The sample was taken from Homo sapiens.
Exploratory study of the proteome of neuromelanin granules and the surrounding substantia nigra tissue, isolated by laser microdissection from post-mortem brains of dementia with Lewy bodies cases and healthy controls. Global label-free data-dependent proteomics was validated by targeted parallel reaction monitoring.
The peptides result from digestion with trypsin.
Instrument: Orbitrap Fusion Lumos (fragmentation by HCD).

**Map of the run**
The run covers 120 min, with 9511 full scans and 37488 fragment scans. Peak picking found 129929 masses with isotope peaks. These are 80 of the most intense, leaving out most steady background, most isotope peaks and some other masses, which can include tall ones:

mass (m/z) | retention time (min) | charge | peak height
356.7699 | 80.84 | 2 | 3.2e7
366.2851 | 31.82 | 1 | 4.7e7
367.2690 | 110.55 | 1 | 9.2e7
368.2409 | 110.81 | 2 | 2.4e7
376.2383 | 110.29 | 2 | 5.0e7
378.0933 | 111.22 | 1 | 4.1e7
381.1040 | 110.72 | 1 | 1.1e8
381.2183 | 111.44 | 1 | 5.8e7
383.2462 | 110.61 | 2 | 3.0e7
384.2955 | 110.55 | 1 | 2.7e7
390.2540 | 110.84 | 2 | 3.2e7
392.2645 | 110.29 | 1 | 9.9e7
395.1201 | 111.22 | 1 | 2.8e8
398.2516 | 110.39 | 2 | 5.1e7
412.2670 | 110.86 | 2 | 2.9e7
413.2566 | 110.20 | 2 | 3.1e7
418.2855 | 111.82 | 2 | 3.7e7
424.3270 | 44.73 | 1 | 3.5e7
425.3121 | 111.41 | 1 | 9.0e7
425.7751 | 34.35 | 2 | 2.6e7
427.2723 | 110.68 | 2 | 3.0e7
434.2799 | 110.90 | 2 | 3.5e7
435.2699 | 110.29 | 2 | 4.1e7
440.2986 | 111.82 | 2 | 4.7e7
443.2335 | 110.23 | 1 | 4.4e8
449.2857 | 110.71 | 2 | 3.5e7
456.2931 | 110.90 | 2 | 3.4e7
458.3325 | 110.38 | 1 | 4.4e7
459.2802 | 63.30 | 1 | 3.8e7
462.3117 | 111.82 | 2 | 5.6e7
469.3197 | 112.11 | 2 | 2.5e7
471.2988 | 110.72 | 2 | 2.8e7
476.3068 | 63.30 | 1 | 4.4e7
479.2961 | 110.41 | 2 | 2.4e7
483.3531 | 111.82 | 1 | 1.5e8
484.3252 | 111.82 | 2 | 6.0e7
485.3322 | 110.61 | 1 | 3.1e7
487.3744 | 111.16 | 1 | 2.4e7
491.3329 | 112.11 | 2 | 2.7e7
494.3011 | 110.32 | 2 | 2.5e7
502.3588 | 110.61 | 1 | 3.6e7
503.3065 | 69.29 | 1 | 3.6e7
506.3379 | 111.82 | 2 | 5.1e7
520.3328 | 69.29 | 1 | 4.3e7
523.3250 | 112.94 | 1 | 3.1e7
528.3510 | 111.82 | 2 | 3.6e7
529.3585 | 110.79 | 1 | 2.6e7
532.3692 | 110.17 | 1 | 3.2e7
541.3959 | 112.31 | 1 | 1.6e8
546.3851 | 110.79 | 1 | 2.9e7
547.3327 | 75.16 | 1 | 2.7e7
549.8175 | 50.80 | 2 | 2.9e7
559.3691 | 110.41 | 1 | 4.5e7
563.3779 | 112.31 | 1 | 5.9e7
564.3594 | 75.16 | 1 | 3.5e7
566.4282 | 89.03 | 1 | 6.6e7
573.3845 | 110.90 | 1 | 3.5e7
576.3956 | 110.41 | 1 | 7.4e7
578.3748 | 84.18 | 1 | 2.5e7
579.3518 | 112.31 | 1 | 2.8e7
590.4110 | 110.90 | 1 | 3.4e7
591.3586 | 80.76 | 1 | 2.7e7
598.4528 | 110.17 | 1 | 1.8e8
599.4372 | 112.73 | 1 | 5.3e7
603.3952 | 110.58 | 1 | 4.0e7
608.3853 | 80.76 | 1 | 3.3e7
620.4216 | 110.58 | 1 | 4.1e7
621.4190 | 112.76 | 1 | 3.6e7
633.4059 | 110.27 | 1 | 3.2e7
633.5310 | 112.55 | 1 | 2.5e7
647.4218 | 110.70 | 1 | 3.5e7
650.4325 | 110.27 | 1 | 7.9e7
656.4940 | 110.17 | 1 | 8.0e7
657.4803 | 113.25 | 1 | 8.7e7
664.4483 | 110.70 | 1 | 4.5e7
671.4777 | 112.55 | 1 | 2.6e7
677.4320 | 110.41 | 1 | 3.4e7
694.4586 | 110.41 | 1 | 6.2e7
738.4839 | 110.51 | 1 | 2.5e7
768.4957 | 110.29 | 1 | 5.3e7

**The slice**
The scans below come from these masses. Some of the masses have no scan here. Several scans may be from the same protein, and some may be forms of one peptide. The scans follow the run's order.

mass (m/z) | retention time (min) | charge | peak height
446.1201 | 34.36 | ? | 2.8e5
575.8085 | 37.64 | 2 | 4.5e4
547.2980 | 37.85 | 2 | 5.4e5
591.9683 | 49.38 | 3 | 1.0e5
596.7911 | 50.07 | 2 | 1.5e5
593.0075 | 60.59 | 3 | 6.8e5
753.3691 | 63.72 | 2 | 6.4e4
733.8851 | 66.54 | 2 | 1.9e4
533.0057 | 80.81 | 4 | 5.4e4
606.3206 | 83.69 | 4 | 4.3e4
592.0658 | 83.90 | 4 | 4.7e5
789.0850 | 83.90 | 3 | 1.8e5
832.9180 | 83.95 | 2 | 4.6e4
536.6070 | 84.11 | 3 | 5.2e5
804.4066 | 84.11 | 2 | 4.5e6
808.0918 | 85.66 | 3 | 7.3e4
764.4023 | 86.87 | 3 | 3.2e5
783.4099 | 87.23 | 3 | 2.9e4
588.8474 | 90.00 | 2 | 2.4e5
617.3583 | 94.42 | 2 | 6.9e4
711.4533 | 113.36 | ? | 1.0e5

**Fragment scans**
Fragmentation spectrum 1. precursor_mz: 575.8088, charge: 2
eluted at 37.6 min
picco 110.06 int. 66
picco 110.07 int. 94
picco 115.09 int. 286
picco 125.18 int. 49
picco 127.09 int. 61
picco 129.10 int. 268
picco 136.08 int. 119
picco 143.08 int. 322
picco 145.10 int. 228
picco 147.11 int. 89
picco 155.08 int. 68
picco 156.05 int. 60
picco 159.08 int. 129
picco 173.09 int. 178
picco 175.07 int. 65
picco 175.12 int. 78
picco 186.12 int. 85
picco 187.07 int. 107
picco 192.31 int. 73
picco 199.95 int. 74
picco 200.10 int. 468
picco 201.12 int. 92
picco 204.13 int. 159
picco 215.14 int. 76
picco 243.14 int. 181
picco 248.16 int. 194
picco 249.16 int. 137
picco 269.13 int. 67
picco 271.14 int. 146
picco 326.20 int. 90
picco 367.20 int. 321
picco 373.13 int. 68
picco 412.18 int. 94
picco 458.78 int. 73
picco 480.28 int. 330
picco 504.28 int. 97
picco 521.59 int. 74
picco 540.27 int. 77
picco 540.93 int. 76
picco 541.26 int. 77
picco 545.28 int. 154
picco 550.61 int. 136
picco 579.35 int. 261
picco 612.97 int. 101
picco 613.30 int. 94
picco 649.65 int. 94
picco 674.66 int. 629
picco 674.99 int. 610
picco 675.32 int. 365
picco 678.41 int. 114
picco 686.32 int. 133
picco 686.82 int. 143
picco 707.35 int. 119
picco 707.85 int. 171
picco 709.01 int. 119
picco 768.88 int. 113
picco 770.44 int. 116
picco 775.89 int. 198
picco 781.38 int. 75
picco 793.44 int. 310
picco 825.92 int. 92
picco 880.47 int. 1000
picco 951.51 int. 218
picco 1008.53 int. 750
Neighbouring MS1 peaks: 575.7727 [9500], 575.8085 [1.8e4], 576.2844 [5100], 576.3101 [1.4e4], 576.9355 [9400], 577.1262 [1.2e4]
Putative peptide: no reliable match

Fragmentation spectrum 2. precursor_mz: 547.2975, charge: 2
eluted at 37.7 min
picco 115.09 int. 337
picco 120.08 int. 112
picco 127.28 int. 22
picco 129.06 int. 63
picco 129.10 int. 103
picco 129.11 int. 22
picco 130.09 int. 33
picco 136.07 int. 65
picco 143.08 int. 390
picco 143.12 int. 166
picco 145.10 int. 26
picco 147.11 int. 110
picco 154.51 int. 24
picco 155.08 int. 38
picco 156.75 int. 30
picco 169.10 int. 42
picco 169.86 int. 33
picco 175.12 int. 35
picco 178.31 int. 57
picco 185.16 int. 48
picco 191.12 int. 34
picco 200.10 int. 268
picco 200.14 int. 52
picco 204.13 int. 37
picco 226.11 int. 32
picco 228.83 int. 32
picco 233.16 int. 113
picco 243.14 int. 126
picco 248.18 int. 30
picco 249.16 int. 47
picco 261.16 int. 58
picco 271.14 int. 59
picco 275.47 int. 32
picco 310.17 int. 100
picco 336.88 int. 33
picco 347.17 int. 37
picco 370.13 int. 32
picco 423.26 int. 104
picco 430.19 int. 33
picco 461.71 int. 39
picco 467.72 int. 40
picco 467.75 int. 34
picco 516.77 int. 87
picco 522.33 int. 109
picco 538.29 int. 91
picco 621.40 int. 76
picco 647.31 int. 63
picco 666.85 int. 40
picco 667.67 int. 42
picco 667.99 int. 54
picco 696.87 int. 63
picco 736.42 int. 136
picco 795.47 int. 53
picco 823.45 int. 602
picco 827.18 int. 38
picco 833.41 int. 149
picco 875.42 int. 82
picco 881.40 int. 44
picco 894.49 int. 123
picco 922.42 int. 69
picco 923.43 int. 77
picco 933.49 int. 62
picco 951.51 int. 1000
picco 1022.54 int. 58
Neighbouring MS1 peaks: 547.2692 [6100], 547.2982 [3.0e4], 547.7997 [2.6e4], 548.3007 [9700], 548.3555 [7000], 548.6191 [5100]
Putative peptide: AAGASDVVLYK [almost certain, 99%]
Labelled peaks:
* 951.51 = y9
* 823.45 = y7
* 143.08 = b2
* 115.09 = a2
* 200.10 = b3
* 736.42 = y6
* 243.14 = a4
* 894.49 = y8
* 147.11 = y1
* 522.33 = y4
* 423.26 = y3
* 129.10 = y1-H2O
* 310.17 = y2
* 538.29 = precursor-H2O 2+
* 621.40 = y5
* 136.07 = imm(Y)
* 129.06 = AG internal
* 933.49 = y9-H2O
* 271.14 = b4
* 1022.54 = y10
* 130.09 = y1-NH3

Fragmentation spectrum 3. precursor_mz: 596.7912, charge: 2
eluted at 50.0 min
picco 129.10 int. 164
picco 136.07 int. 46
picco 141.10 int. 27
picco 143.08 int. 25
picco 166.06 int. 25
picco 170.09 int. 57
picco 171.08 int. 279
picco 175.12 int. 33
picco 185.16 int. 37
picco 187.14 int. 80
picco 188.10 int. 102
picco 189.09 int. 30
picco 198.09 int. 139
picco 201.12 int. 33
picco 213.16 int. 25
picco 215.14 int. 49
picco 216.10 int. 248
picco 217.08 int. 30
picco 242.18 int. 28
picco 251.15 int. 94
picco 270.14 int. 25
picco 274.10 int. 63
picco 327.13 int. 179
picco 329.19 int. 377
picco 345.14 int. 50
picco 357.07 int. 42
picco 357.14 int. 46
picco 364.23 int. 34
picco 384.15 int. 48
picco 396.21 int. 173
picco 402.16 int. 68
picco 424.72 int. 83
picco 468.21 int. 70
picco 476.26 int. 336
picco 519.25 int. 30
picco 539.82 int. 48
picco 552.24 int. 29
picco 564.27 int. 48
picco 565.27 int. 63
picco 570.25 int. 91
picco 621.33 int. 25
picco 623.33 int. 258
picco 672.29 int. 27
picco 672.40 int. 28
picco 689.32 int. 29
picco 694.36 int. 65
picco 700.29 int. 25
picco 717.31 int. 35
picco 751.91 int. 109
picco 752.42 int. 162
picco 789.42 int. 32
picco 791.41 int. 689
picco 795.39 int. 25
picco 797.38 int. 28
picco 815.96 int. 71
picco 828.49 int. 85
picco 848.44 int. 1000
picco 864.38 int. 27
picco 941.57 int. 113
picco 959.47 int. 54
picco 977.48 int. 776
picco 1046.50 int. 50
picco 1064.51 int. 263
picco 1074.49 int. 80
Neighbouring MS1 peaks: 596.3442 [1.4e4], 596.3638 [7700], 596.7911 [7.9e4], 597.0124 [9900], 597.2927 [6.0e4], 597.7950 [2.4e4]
Putative peptide: (cam)-ASEGPAFFPGR [more likely than not, 70%]
Labelled peaks:
* 848.44 = y8
* 977.48 = y9
* 791.41 = y7
* 329.19 = y3
* 476.26 = y4
* 1064.51 = y10
* 623.33 = y5
* 216.10 = b2
* 327.13 = b3-H2O
* 396.21 = y7 2+
* 198.09 = b2-H2O
* 188.10 = a2
* 570.25 = b6
* 424.72 = y8 2+
* 402.16 = b4
* 694.36 = y6
* 274.10 = SEG internal
* 959.47 = y9-H2O
* 345.14 = b3
* 1046.50 = y10-H2O
* 384.15 = b4-H2O
* 717.31 = b7
* 175.12 = y1
* 189.09 = SE-CO internal
* 217.08 = SE internal
* 552.24 = b6-H2O
* 689.32 = a7
* 864.38 = b8

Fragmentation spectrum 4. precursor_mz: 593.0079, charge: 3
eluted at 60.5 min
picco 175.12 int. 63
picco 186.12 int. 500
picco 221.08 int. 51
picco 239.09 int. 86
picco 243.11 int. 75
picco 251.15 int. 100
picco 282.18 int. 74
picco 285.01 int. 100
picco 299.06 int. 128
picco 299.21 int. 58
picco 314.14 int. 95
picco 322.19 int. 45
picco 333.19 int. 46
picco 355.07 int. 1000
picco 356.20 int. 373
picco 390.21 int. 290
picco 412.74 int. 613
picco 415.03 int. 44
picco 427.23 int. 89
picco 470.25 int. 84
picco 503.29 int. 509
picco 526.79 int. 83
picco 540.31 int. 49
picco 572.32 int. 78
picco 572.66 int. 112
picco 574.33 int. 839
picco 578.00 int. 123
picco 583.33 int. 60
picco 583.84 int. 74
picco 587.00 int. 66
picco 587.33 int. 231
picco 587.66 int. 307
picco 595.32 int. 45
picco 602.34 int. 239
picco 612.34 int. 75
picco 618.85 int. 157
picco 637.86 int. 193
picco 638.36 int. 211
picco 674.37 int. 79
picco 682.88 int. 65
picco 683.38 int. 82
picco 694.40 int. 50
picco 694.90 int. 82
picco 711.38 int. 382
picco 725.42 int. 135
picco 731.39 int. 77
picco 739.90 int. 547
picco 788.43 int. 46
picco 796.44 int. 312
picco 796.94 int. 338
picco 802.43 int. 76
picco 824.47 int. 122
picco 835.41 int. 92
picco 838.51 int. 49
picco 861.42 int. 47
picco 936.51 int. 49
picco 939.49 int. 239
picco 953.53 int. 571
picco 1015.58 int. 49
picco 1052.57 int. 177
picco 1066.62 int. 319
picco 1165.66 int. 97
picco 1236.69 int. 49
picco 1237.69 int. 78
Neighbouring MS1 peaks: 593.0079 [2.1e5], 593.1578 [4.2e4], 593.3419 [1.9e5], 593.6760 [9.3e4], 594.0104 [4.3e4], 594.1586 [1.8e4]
Putative peptide: (cam)-KLNQALLDLHALGSAR [about even, 45%] / K(cam)LNQALLDLHALGSAR [about even, 45%]
Labelled peaks under the best match:
* 574.33 = y6
* 412.74 = y8 2+
* 953.53 = b8
* 739.90 = y14 2+
* 503.29 = y5
* 186.12 = b1
* 711.38 = y7
* 356.20 = y7 2+
* 796.94 = y15 2+ isotope
* 1066.62 = b9
* 796.44 = y15 2+
* 587.66 = precursor-NH3 3+ isotope
* 390.21 = y4
* 602.34 = b10 2+
* 939.49 = y9
* 587.33 = precursor-NH3 3+
* 638.36 = b11 2+ isotope
* 637.86 = b11 2+
* 1052.57 = y10
* 618.85 = y12 2+
* 725.42 = b6
* 824.47 = y8
* 251.15 = LH internal
* 1165.66 = y11
* 314.14 = NQA internal
* 427.23 = LNQA internal
* 470.25 = y9 2+
* 526.79 = y10 2+
* 683.38 = y13 2+ isotope
* 694.90 = b12 2+ isotope
* 674.37 = y13-NH3 2+
* 731.39 = y14-NH3 2+
* 243.11 = NQ internal
* 612.34 = b5
* 583.84 = y11 2+ isotope
* 282.18 = b2-NH3
* 587.00 = precursor-H2O 3+
* 682.88 = y13 2+
* 175.12 = y1
* 583.33 = y11 2+
* 299.21 = b2
* 694.40 = b12 2+
* 936.51 = b8-NH3
* 1236.69 = y12
* 838.51 = b7
* 333.19 = y3
* 322.19 = LHA internal
* 595.32 = b5-NH3

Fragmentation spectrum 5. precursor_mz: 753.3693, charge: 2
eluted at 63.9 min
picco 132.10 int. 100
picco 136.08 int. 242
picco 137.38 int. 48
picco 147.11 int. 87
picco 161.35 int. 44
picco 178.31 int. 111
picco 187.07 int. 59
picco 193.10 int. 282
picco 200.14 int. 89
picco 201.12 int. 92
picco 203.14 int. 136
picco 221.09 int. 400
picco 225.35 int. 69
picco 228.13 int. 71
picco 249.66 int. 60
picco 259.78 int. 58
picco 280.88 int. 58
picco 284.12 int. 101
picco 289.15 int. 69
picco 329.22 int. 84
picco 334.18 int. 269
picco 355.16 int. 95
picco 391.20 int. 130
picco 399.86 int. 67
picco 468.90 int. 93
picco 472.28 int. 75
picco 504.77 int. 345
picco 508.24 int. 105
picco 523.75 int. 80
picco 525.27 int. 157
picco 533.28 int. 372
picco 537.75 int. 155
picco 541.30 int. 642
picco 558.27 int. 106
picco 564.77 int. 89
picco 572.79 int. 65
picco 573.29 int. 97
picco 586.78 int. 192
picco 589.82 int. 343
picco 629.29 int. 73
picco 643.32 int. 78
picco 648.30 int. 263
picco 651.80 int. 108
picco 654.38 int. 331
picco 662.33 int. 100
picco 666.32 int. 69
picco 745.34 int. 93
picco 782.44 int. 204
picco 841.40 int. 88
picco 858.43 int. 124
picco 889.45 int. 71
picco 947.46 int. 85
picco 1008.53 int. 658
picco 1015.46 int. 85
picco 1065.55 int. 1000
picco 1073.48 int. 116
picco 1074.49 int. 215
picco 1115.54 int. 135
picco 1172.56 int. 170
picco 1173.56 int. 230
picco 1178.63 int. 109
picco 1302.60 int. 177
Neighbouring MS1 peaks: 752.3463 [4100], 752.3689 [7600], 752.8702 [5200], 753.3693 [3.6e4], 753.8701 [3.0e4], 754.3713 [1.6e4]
Putative peptide: GYLGPEQLP(ox)DC(cam)LK [more likely than not, 70%]
Labelled peaks:
* 221.09 = b2
* 193.10 = a2
* 334.18 = b3
* 648.30 = y5
* 136.08 = imm(Y)
* 1173.56 = y10 isotope
* 586.78 = y10 2+
* 1172.56 = y10
* 1115.54 = y9
* 391.20 = b4
* 858.43 = b8
* 558.27 = y9 2+
* 284.12 = GPE internal
* 355.16 = PEQ internal
* 745.34 = b7
* 841.40 = b8-NH3
* 147.11 = y1
* 643.32 = y11 2+

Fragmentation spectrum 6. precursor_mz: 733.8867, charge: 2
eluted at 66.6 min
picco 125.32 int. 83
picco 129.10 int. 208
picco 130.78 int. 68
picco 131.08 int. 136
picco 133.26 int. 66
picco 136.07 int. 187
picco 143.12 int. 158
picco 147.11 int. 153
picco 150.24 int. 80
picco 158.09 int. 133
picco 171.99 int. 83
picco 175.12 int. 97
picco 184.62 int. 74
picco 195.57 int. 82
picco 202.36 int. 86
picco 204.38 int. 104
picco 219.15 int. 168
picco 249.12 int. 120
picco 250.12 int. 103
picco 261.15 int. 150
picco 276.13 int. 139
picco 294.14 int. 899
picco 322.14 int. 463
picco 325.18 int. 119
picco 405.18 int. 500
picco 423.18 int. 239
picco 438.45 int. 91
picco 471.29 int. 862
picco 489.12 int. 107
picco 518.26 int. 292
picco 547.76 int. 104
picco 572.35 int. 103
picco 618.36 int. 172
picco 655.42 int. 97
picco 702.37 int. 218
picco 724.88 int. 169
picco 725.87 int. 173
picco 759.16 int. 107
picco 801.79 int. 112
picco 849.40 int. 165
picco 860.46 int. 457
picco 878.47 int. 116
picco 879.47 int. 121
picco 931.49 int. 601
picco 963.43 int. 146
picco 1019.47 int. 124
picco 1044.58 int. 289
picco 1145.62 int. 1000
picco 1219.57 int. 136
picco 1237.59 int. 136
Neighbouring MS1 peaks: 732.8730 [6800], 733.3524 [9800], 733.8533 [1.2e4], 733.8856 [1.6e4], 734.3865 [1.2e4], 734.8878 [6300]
Putative peptide: (cam)-TYTIANQFPLNK [about even, 50%]
Labelled peaks:
* 1145.62 = y10
* 294.14 = a2
* 471.29 = y4
* 931.49 = y8
* 405.18 = b3-H2O
* 322.14 = b2
* 860.46 = y7
* 518.26 = b4-H2O
* 1044.58 = y9
* 423.18 = b3
* 129.10 = y1-H2O
* 136.07 = imm(Y)
* 618.36 = y5
* 724.88 = precursor-H2O 2+
* 849.40 = b7
* 147.11 = y1
* 261.15 = y2
* 276.13 = QF internal
* 131.08 = a1
* 325.18 = PLN internal

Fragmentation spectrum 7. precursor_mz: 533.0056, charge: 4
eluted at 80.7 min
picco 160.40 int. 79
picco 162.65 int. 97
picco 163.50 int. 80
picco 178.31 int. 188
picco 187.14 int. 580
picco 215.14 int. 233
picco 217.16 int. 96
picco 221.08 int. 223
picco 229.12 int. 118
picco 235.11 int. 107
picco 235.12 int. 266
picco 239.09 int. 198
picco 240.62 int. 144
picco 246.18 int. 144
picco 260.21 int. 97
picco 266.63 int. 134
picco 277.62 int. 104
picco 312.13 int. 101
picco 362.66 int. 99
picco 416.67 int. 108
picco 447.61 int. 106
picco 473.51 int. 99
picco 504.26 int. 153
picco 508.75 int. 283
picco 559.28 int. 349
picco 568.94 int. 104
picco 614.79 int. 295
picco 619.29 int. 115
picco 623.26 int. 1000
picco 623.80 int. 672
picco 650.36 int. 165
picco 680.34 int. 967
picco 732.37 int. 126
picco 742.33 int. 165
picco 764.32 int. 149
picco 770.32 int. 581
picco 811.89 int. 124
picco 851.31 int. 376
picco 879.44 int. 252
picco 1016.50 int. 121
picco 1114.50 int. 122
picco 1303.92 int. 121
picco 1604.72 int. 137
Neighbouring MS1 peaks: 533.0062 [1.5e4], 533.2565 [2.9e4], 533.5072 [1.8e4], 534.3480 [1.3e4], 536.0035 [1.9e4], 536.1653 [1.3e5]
Putative peptide: PHLC(cam)DFLETHFLDEEVK [almost certain, 99%]
Labelled peaks:
* 623.26 = b5
* 680.34 = y11 2+
* 623.80 = y10 2+
* 770.32 = b6
* 559.28 = y9 2+
* 614.79 = y10-H2O 2+
* 508.75 = y8 2+
* 235.12 = b2
* 879.44 = y7
* 742.33 = a6
* 504.26 = y4
* 246.18 = y2
* 732.37 = y6
* 1016.50 = y8
* 229.12 = LD internal
* 619.29 = y5
* 312.13 = b5 2+

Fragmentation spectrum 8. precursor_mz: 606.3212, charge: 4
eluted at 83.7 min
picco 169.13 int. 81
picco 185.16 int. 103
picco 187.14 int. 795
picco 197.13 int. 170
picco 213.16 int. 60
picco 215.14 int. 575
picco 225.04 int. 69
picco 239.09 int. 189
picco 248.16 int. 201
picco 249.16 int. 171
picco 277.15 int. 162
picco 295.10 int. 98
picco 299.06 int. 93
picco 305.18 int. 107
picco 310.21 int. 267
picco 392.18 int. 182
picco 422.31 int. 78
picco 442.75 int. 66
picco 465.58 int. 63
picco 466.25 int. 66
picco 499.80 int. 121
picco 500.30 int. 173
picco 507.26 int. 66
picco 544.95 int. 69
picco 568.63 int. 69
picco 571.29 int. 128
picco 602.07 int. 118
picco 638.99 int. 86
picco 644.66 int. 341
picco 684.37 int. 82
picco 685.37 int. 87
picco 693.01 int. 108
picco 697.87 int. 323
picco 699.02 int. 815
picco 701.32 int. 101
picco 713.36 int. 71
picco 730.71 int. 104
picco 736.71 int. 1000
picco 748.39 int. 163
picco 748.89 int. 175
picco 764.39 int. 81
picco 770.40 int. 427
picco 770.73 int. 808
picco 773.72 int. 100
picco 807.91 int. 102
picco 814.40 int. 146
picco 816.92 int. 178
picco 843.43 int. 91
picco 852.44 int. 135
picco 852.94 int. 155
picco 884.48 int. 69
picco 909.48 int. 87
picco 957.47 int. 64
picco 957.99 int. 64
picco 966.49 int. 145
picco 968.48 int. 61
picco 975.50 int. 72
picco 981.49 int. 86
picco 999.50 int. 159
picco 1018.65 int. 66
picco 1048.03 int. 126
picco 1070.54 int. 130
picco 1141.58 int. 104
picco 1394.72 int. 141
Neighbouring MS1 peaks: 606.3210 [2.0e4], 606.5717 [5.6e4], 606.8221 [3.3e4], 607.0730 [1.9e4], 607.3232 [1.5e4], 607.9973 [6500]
Putative peptide: LTLYDIAHTPGVAADLSH(cam)IETK [about even, 55%] / LTLYDIAHTPGVAADLSHIE(cam)TK [less likely, 15%]
Labelled peaks under the best match:
* 736.71 = y20 3+
* 699.02 = y19 3+
* 770.73 = y21 3+ isotope
* 187.14 = a2
* 215.14 = b2
* 770.40 = y21 3+
* 644.66 = y18 3+
* 697.87 = y13 2+
* 310.21 = b3-H2O
* 248.16 = y2
* 392.18 = LYD internal
* 816.92 = y15 2+
* 748.89 = y14 2+ isotope
* 249.16 = LY-CO internal
* 197.13 = b2-H2O
* 748.39 = y14 2+
* 277.15 = LY internal
* 999.50 = y8
* 852.94 = y16 2+ isotope
* 966.49 = y18 2+
* 1394.72 = y13
* 852.44 = y16 2+
* 1070.54 = y9
* 571.29 = y10 2+
* 1048.03 = y19 2+
* 602.07 = precursor-NH3 4+
* 1141.58 = y10
* 807.91 = y15-H2O 2+
* 843.43 = y16-H2O 2+
* 909.48 = b8-H2O
* 684.37 = y5
* 544.95 = y15 3+
* 568.63 = y16 3+
* 884.48 = y7
* 442.75 = y7 2+
* 957.99 = b18-H2O 2+
* 465.58 = y13 3+

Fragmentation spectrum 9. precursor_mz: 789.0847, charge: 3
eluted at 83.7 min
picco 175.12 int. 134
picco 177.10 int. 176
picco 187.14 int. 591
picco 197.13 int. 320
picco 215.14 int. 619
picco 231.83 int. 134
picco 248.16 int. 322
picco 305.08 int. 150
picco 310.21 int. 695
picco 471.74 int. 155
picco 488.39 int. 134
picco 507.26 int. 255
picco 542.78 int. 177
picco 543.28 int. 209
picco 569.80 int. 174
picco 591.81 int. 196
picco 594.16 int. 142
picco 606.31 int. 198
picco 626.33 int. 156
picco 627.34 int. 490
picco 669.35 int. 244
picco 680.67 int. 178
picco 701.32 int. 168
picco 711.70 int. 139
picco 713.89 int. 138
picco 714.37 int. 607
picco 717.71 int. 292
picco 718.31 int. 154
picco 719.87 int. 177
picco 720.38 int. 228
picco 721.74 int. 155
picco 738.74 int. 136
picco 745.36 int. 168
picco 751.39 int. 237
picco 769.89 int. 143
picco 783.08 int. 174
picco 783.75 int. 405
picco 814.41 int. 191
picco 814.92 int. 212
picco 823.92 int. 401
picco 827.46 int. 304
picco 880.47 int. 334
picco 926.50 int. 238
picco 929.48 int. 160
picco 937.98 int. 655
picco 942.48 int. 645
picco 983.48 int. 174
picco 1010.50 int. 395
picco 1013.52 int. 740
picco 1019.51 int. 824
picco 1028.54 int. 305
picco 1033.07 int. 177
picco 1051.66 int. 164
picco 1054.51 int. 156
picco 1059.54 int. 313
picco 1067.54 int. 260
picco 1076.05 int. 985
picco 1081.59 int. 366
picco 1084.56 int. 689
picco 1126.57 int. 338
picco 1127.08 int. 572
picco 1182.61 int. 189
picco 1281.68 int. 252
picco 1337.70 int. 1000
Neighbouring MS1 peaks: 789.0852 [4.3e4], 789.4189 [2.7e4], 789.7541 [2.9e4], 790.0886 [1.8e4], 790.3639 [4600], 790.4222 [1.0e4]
Putative peptide: LTLYDIAHTPGVAADLSHIETK [almost certain, 99%]
Labelled peaks:
* 1337.70 = y13
* 1076.05 = y20 2+
* 1019.51 = y19 2+
* 1013.52 = y9
* 310.21 = b3-H2O
* 1084.56 = y10
* 937.98 = y18 2+
* 942.48 = y8
* 215.14 = b2
* 714.37 = y6
* 187.14 = a2
* 1127.08 = y21 2+ isotope
* 627.34 = y5
* 823.92 = y16 2+
* 1010.50 = y19-H2O 2+
* 1126.57 = y21 2+
* 880.47 = y17 2+
* 248.16 = y2
* 197.13 = b2-H2O
* 1059.54 = b20 2+
* 1028.54 = b9
* 827.46 = y7
* 717.71 = y20 3+
* 1067.54 = y10-NH3
* 507.26 = y9 2+
* 1281.68 = b12
* 669.35 = y13 2+
* 751.39 = y21 3+
* 720.38 = y14 2+ isotope
* 814.92 = y16-H2O 2+
* 543.28 = y10 2+ isotope
* 606.31 = b5
* 591.81 = b11 2+
* 1182.61 = b11
* 542.78 = y10 2+
* 719.87 = y14 2+
* 783.08 = precursor-H2O 3+
* 929.48 = b18-H2O 2+
* 471.74 = y8 2+
* 769.89 = b15 2+

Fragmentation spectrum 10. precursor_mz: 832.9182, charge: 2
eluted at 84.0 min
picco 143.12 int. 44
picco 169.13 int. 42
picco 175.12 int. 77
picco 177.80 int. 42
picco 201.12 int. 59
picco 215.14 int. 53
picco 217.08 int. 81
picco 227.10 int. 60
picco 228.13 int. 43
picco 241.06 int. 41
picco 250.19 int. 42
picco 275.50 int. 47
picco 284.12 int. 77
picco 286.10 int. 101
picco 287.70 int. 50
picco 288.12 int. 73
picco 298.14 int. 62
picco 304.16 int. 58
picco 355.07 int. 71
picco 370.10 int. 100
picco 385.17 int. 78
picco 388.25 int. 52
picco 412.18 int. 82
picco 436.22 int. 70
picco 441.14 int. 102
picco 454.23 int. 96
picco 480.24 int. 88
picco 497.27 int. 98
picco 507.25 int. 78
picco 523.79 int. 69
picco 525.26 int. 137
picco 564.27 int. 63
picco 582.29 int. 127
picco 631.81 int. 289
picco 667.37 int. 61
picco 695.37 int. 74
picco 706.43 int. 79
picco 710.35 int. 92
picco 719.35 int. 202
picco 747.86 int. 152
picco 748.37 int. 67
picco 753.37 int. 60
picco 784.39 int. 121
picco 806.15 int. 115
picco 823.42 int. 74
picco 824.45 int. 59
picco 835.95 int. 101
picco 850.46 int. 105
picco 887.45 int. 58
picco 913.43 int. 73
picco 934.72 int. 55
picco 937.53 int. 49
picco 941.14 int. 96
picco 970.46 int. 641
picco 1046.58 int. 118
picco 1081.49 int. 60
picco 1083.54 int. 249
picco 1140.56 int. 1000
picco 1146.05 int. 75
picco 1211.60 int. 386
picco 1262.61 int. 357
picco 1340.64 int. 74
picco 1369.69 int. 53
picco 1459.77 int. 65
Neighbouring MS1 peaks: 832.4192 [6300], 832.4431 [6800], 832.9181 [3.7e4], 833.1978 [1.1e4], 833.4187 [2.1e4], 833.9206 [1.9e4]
Putative peptide: LGGPEAGLGEYLFE(cam)R [about even, 40%] / LGGPEAGLGE(cam)YLFER [less likely, 10%]
Labelled peaks under the best match:
* 1140.56 = y9
* 970.46 = y7
* 1211.60 = y10
* 1083.54 = y8
* 719.35 = y12 2+
* 747.86 = y13 2+
* 525.26 = b6
* 582.29 = b7
* 784.39 = y5
* 497.27 = a6
* 454.23 = b5
* 710.35 = y12-H2O 2+
* 507.25 = b6-H2O
* 175.12 = y1
* 284.12 = GPE internal
* 695.37 = b8
* 1340.64 = y11
* 913.43 = y6
* 436.22 = b5-H2O
* 564.27 = b7-H2O
* 298.14 = PEA internal
* 667.37 = a8
* 227.10 = PE internal
* 143.12 = a2
* 228.13 = b3

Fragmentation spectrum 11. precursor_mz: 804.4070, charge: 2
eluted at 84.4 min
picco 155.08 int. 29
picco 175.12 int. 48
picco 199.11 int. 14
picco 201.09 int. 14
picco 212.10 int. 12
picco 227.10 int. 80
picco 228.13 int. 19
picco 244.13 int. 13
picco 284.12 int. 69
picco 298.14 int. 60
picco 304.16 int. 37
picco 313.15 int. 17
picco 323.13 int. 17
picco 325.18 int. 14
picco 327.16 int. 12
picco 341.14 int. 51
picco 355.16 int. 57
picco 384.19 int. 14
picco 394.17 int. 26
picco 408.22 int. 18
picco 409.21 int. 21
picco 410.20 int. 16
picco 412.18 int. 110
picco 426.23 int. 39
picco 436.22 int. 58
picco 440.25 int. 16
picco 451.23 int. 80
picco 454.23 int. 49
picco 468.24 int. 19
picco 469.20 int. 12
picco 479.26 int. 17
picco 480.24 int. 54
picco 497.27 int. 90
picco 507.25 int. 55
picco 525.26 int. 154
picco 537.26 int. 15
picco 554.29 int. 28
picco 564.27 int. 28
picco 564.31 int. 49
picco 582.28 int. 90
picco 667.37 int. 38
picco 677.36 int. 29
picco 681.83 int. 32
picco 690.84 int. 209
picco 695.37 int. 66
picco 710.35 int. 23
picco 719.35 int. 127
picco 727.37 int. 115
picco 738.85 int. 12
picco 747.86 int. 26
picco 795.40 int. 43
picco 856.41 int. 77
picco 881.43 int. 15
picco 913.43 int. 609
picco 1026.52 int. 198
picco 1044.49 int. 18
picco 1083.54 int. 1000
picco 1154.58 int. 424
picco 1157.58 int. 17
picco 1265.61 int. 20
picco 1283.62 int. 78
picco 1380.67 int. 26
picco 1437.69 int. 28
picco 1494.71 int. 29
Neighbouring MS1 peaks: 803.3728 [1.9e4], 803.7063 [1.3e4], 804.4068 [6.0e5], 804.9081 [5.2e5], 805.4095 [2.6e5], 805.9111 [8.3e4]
Putative peptide: LGGPEAGLGEYLFER [almost certain, 99%]
Labelled peaks:
* 1083.54 = y9
* 913.43 = y7
* 1154.58 = y10
* 690.84 = y12 2+
* 1026.52 = y8
* 525.26 = b6
* 719.35 = y13 2+
* 727.37 = y5
* 497.27 = a6
* 582.28 = b7
* 451.23 = y3
* 227.10 = PE internal
* 1283.62 = y11
* 856.41 = y6
* 284.12 = GPE internal
* 695.37 = b8
* 298.14 = PEA internal
* 436.22 = b5-H2O
* 355.16 = GPEA internal
* 507.25 = b6-H2O
* 341.14 = GGPE internal
* 564.31 = y4
* 454.23 = b5
* 175.12 = y1
* 795.40 = precursor-H2O 2+
* 426.23 = a5
* 667.37 = a8
* 304.16 = y2
* 681.83 = y12-H2O 2+
* 155.08 = GP internal
* 677.36 = b8-H2O
* 1494.71 = y14
* 1437.69 = y13
* 554.29 = a7
* 564.27 = b7-H2O
* 1380.67 = y12
* 747.86 = y14 2+
* 710.35 = y5-NH3
* 1265.61 = y11-H2O
* 228.13 = b3
* 468.24 = PEAGL internal
* 1044.49 = b11
* 1157.58 = b12
* 881.43 = b10
* 201.09 = EA internal
* 199.11 = PE-CO internal
* 325.18 = b4
* 212.10 = GGP internal
* 738.85 = y14-H2O 2+

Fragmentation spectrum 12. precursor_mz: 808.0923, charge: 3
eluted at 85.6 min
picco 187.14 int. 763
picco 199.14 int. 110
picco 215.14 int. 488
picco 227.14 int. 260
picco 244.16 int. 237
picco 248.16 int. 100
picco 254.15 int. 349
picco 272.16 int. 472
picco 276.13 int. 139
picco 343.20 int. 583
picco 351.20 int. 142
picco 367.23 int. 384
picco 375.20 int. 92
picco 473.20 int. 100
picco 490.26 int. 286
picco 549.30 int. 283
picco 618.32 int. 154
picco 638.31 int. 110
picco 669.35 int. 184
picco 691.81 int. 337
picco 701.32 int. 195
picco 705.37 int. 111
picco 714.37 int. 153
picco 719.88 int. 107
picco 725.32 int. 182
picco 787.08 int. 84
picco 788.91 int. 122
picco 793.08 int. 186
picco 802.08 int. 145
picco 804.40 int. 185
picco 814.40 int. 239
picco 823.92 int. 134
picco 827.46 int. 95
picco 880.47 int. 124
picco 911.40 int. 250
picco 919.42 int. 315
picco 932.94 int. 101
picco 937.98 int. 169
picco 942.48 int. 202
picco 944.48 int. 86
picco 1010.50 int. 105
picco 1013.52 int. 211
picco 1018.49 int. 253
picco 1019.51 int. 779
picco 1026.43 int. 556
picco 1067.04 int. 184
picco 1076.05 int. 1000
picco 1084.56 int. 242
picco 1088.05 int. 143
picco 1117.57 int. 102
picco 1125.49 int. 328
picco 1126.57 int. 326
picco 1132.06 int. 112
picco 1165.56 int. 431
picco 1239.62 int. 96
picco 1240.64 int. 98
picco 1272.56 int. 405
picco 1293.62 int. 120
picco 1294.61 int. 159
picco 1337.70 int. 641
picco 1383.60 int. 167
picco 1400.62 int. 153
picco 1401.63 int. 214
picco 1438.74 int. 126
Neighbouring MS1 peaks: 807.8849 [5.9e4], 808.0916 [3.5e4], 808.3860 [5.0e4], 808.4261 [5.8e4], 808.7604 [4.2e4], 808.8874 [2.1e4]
Compared with scan 9, this peptide measures about 57.02 Da heavier. Shared peaks include scan 9's y13 2+, y14 2+, y16 2+, y17 2+, y18 2+, y19 2+, y20 2+ and y21 2+. Moved by the same mass, divided by the ion's charge: that scan's b2 to 272.16, b11 to 1239.62, b20 2+ to 1088.05.
Putative peptide: (cam)-LTLYDIAHTPGVAADLSHIETK [about even, 60%]
Labelled peaks:
* 1076.05 = y20 2+
* 1019.51 = y19 2+
* 187.14 = TL-CO internal
* 1337.70 = y13
* 215.14 = TL internal
* 272.16 = b2
* 367.23 = b3-H2O
* 254.15 = b2-H2O
* 1126.57 = y21 2+
* 1084.56 = y10
* 244.16 = a2
* 1013.52 = y9
* 942.48 = y8
* 1067.04 = y20-H2O 2+
* 669.35 = y13 2+
* 937.98 = y18 2+
* 714.37 = y6
* 802.08 = precursor-H2O 3+
* 1088.05 = b20 2+
* 823.92 = y16 2+
* 1438.74 = y14
* 880.47 = y17 2+
* 705.37 = b13 2+
* 719.88 = y14 2+
* 1010.50 = y19-H2O 2+
* 1117.57 = y21-H2O 2+
* 248.16 = y2
* 1240.64 = y12
* 1239.62 = b11
* 827.46 = y7

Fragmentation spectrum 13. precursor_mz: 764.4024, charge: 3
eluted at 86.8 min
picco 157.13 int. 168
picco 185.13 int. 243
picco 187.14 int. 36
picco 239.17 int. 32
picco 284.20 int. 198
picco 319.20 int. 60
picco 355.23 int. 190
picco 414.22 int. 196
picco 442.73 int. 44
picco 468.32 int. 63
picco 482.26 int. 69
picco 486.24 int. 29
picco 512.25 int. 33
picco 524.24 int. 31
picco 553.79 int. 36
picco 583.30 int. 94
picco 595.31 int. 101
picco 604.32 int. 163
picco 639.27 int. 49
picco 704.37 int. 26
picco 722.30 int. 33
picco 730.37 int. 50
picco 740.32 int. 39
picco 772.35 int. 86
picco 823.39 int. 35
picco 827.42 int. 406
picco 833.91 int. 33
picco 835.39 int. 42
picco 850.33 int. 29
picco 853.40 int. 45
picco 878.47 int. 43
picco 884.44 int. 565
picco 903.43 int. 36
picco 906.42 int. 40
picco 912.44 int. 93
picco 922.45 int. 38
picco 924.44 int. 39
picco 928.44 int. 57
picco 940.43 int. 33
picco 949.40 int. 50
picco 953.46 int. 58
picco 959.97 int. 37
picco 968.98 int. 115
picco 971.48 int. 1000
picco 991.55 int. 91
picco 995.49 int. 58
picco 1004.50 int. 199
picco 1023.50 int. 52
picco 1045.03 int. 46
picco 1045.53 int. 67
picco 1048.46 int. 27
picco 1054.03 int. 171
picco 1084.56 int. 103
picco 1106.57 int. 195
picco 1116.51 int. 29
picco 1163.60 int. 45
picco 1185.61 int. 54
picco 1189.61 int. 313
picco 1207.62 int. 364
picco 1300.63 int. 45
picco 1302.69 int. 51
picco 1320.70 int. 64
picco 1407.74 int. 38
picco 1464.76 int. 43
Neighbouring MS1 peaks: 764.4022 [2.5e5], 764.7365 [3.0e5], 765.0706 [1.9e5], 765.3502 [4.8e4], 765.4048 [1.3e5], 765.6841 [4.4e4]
Putative peptide: ALVAIGTHDLDTLSGPFTYTAK [almost certain, 99%]
Labelled peaks:
* 971.48 = y9
* 884.44 = y8
* 827.42 = y7
* 1207.62 = b12
* 1189.61 = b12-H2O
* 185.13 = b2
* 1004.50 = y19 2+
* 284.20 = b3
* 414.22 = y7 2+
* 1106.57 = b11
* 355.23 = b4
* 1054.03 = y20 2+
* 157.13 = a2
* 604.32 = b12 2+
* 968.98 = y18 2+
* 1084.56 = y10
* 595.31 = b12-H2O 2+
* 583.30 = y5
* 912.44 = y17 2+
* 991.55 = b10
* 482.26 = y4
* 1045.53 = y20-NH3 2+
* 1320.70 = b13
* 468.32 = b5
* 319.20 = y3
* 953.46 = y9-H2O
* 995.49 = y19-H2O 2+
* 1185.61 = y11
* 1302.69 = b13-H2O
* 730.37 = y6
* 1045.03 = y20-H2O 2+
* 1300.63 = y12
* 442.73 = y8 2+
* 878.47 = b9
* 1464.76 = b15
* 1407.74 = b14
* 959.97 = y18-H2O 2+
* 903.43 = y17-H2O 2+
* 553.79 = b11 2+
* 486.24 = y9 2+
* 704.37 = b14 2+

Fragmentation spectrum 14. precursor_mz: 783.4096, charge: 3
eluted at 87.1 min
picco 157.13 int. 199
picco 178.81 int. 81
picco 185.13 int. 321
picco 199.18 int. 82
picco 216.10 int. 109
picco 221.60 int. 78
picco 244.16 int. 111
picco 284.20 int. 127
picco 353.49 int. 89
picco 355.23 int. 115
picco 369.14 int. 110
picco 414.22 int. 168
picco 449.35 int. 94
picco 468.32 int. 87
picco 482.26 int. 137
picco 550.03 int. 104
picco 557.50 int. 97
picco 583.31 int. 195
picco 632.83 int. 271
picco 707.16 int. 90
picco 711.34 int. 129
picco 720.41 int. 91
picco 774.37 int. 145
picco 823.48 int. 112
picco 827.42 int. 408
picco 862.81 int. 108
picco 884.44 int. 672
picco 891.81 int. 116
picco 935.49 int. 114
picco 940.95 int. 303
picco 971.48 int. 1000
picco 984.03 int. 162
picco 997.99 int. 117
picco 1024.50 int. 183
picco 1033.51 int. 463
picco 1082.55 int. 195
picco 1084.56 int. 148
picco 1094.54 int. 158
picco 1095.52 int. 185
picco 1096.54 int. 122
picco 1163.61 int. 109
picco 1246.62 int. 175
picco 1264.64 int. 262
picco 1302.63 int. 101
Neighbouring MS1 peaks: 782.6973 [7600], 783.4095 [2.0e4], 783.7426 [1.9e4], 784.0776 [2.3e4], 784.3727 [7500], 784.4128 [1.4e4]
Against scan 13, this peptide measures about 57.02 Da heavier. Shared peaks include scan 13's b5, y4, y5, y7, y7 2+, y8, y9 and y10. Shifted by that mass, divided by the ion's charge: scan 13's b9 to 935.49, b11 to 1163.61, b12 to 1264.64, b12 2+ to 632.83, y17 2+ to 940.95.
Putative peptide: ALVAIGTH(cam)DLDTLSGPFTYTAK [about even, 55%] / ALVAIGTHD(cam)LDTLSGPFTYTAK [less likely, 15%]
Labelled peaks under the best match:
* 971.48 = y9
* 884.44 = y8
* 827.42 = y7
* 185.13 = b2
* 940.95 = y17 2+
* 632.83 = b12 2+
* 1264.64 = b12
* 157.13 = a2
* 1082.55 = y20 2+
* 583.31 = y5
* 1024.50 = y19-NH3 2+
* 1246.62 = b12-H2O
* 414.22 = y7 2+
* 1084.56 = y10
* 482.26 = y4
* 284.20 = b3
* 355.23 = b4
* 935.49 = b9
* 1163.61 = b11
* 468.32 = b5

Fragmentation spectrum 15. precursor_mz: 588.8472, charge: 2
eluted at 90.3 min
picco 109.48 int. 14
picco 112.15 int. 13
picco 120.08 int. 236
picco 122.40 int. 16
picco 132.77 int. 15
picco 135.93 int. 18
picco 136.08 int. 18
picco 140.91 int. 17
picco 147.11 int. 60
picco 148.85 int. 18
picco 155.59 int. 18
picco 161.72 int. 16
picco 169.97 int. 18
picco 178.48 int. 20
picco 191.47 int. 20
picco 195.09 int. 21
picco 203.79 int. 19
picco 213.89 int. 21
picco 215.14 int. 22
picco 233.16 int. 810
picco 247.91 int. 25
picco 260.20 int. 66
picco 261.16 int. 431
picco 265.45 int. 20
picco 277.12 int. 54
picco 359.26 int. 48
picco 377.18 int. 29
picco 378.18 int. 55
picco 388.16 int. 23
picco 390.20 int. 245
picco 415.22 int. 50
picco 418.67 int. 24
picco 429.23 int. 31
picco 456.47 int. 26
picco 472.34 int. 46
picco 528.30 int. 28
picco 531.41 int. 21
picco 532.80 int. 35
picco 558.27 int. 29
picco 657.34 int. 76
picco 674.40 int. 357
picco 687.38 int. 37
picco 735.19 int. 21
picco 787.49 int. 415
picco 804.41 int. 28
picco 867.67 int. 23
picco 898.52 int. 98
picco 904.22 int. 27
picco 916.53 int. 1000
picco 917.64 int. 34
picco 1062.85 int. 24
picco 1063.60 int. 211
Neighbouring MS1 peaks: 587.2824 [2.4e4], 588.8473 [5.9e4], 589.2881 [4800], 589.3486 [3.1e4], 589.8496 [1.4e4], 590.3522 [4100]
Putative peptide: LFEISDIVIK [almost certain, 99%]
Labelled peaks:
* 916.53 = y8
* 233.16 = a2
* 261.16 = b2
* 787.49 = y7
* 674.40 = y6
* 390.20 = b3
* 120.08 = imm(F)
* 1063.60 = y9
* 898.52 = y8-H2O
* 260.20 = y2
* 147.11 = y1
* 277.12 = FE internal
* 415.22 = SDIV internal
* 359.26 = y3
* 472.34 = y4
* 429.23 = ISDI internal

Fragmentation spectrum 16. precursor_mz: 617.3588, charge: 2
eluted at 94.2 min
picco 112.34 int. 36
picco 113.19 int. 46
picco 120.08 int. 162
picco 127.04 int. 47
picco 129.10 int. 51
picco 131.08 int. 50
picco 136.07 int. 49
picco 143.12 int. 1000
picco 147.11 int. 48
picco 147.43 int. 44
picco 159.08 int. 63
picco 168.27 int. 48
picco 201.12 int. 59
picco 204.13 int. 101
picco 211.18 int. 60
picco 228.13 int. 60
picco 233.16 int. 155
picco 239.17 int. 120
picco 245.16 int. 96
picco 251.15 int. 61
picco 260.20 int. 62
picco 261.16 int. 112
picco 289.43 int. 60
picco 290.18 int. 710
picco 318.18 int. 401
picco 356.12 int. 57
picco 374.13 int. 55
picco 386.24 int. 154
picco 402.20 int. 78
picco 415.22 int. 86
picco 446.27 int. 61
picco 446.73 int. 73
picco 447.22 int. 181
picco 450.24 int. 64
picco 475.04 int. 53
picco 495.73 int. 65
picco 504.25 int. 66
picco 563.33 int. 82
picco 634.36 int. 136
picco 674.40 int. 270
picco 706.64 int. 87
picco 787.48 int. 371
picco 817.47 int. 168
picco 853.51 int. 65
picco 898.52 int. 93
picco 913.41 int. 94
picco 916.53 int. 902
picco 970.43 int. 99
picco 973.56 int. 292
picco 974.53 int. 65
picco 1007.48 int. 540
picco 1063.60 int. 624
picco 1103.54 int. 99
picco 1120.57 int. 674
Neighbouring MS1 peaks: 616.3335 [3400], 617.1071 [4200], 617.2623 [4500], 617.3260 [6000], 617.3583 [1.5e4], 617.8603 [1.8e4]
Relative to scan 15, this peptide measures about 57.02 Da heavier. The peaks in common include that scan's y1, y2, y6, y7, y8 and y9. Shifted by that mass: that scan's b2 to 318.18, b3 to 447.22.
Putative peptide: (cam)-LFEISDIVIK [more likely than not, 70%]
Labelled peaks:
* 143.12 = a1
* 916.53 = y8
* 290.18 = a2
* 1063.60 = y9
* 318.18 = b2
* 787.48 = y7
* 674.40 = y6
* 447.22 = b3
* 120.08 = imm(F)
* 898.52 = y8-H2O
* 415.22 = SDIV internal
* 260.20 = y2
* 201.12 = IS internal
* 129.10 = y1-H2O
* 147.11 = y1

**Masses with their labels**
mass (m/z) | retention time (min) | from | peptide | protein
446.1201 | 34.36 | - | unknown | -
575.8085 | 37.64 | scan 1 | unknown | -
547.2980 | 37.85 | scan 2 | AAGASDVVLYK | FARSB
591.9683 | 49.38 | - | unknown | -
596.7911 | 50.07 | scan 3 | (cam)-ASEGPAFFPGR (uncertain) | FARSB, if the peptide is right
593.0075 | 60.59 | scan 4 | (cam)-KLNQALLDLHALGSAR (site uncertain) | FTL
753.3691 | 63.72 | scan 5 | GYLGPEQLP(ox)DC(cam)LK (uncertain) | MDH2, if the peptide is right
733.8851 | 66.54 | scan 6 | (cam)-TYTIANQFPLNK (only a guess) | FARSB, if the peptide is right
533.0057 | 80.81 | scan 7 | PHLC(cam)DFLETHFLDEEVK | FTL
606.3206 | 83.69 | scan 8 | LTLYDIAHTPGVAADLSH(cam)IETK (uncertain) | MDH2, if the peptide is right
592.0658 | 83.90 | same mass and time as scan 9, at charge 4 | LTLYDIAHTPGVAADLSHIETK | MDH2
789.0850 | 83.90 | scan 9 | LTLYDIAHTPGVAADLSHIETK | MDH2
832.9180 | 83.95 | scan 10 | LGGPEAGLGEYLFE(cam)R (only a guess) | FTL, if the peptide is right
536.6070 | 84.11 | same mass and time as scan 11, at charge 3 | LGGPEAGLGEYLFER | FTL
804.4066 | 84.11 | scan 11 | LGGPEAGLGEYLFER | FTL
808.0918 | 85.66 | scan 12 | (cam)-LTLYDIAHTPGVAADLSHIETK (uncertain) | MDH2, if the peptide is right
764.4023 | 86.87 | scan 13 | ALVAIGTHDLDTLSGPFTYTAK | FARSB
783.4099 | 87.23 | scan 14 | ALVAIGTH(cam)DLDTLSGPFTYTAK (uncertain) | FARSB, if the peptide is right
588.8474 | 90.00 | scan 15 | LFEISDIVIK | FARSB
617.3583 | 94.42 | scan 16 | (cam)-LFEISDIVIK (uncertain) | FARSB, if the peptide is right
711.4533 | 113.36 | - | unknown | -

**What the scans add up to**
- Scans 2, 13 and 15: 3 peptides of Phenylalanine--tRNA ligase beta subunit (FARSB, Q9NSD9). These scans cover residues 54-64, 155-176 and 474-483 of its 589 residues. Scans 3, 6, 14 and 16 may belong here too.
- Scans 4, 7 and 11: 3 peptides of Ferritin light chain (FTL, P02792). These scans cover residues 106-121, 124-140 and 155-169 of its 175 residues. Scan 10 may belong here too.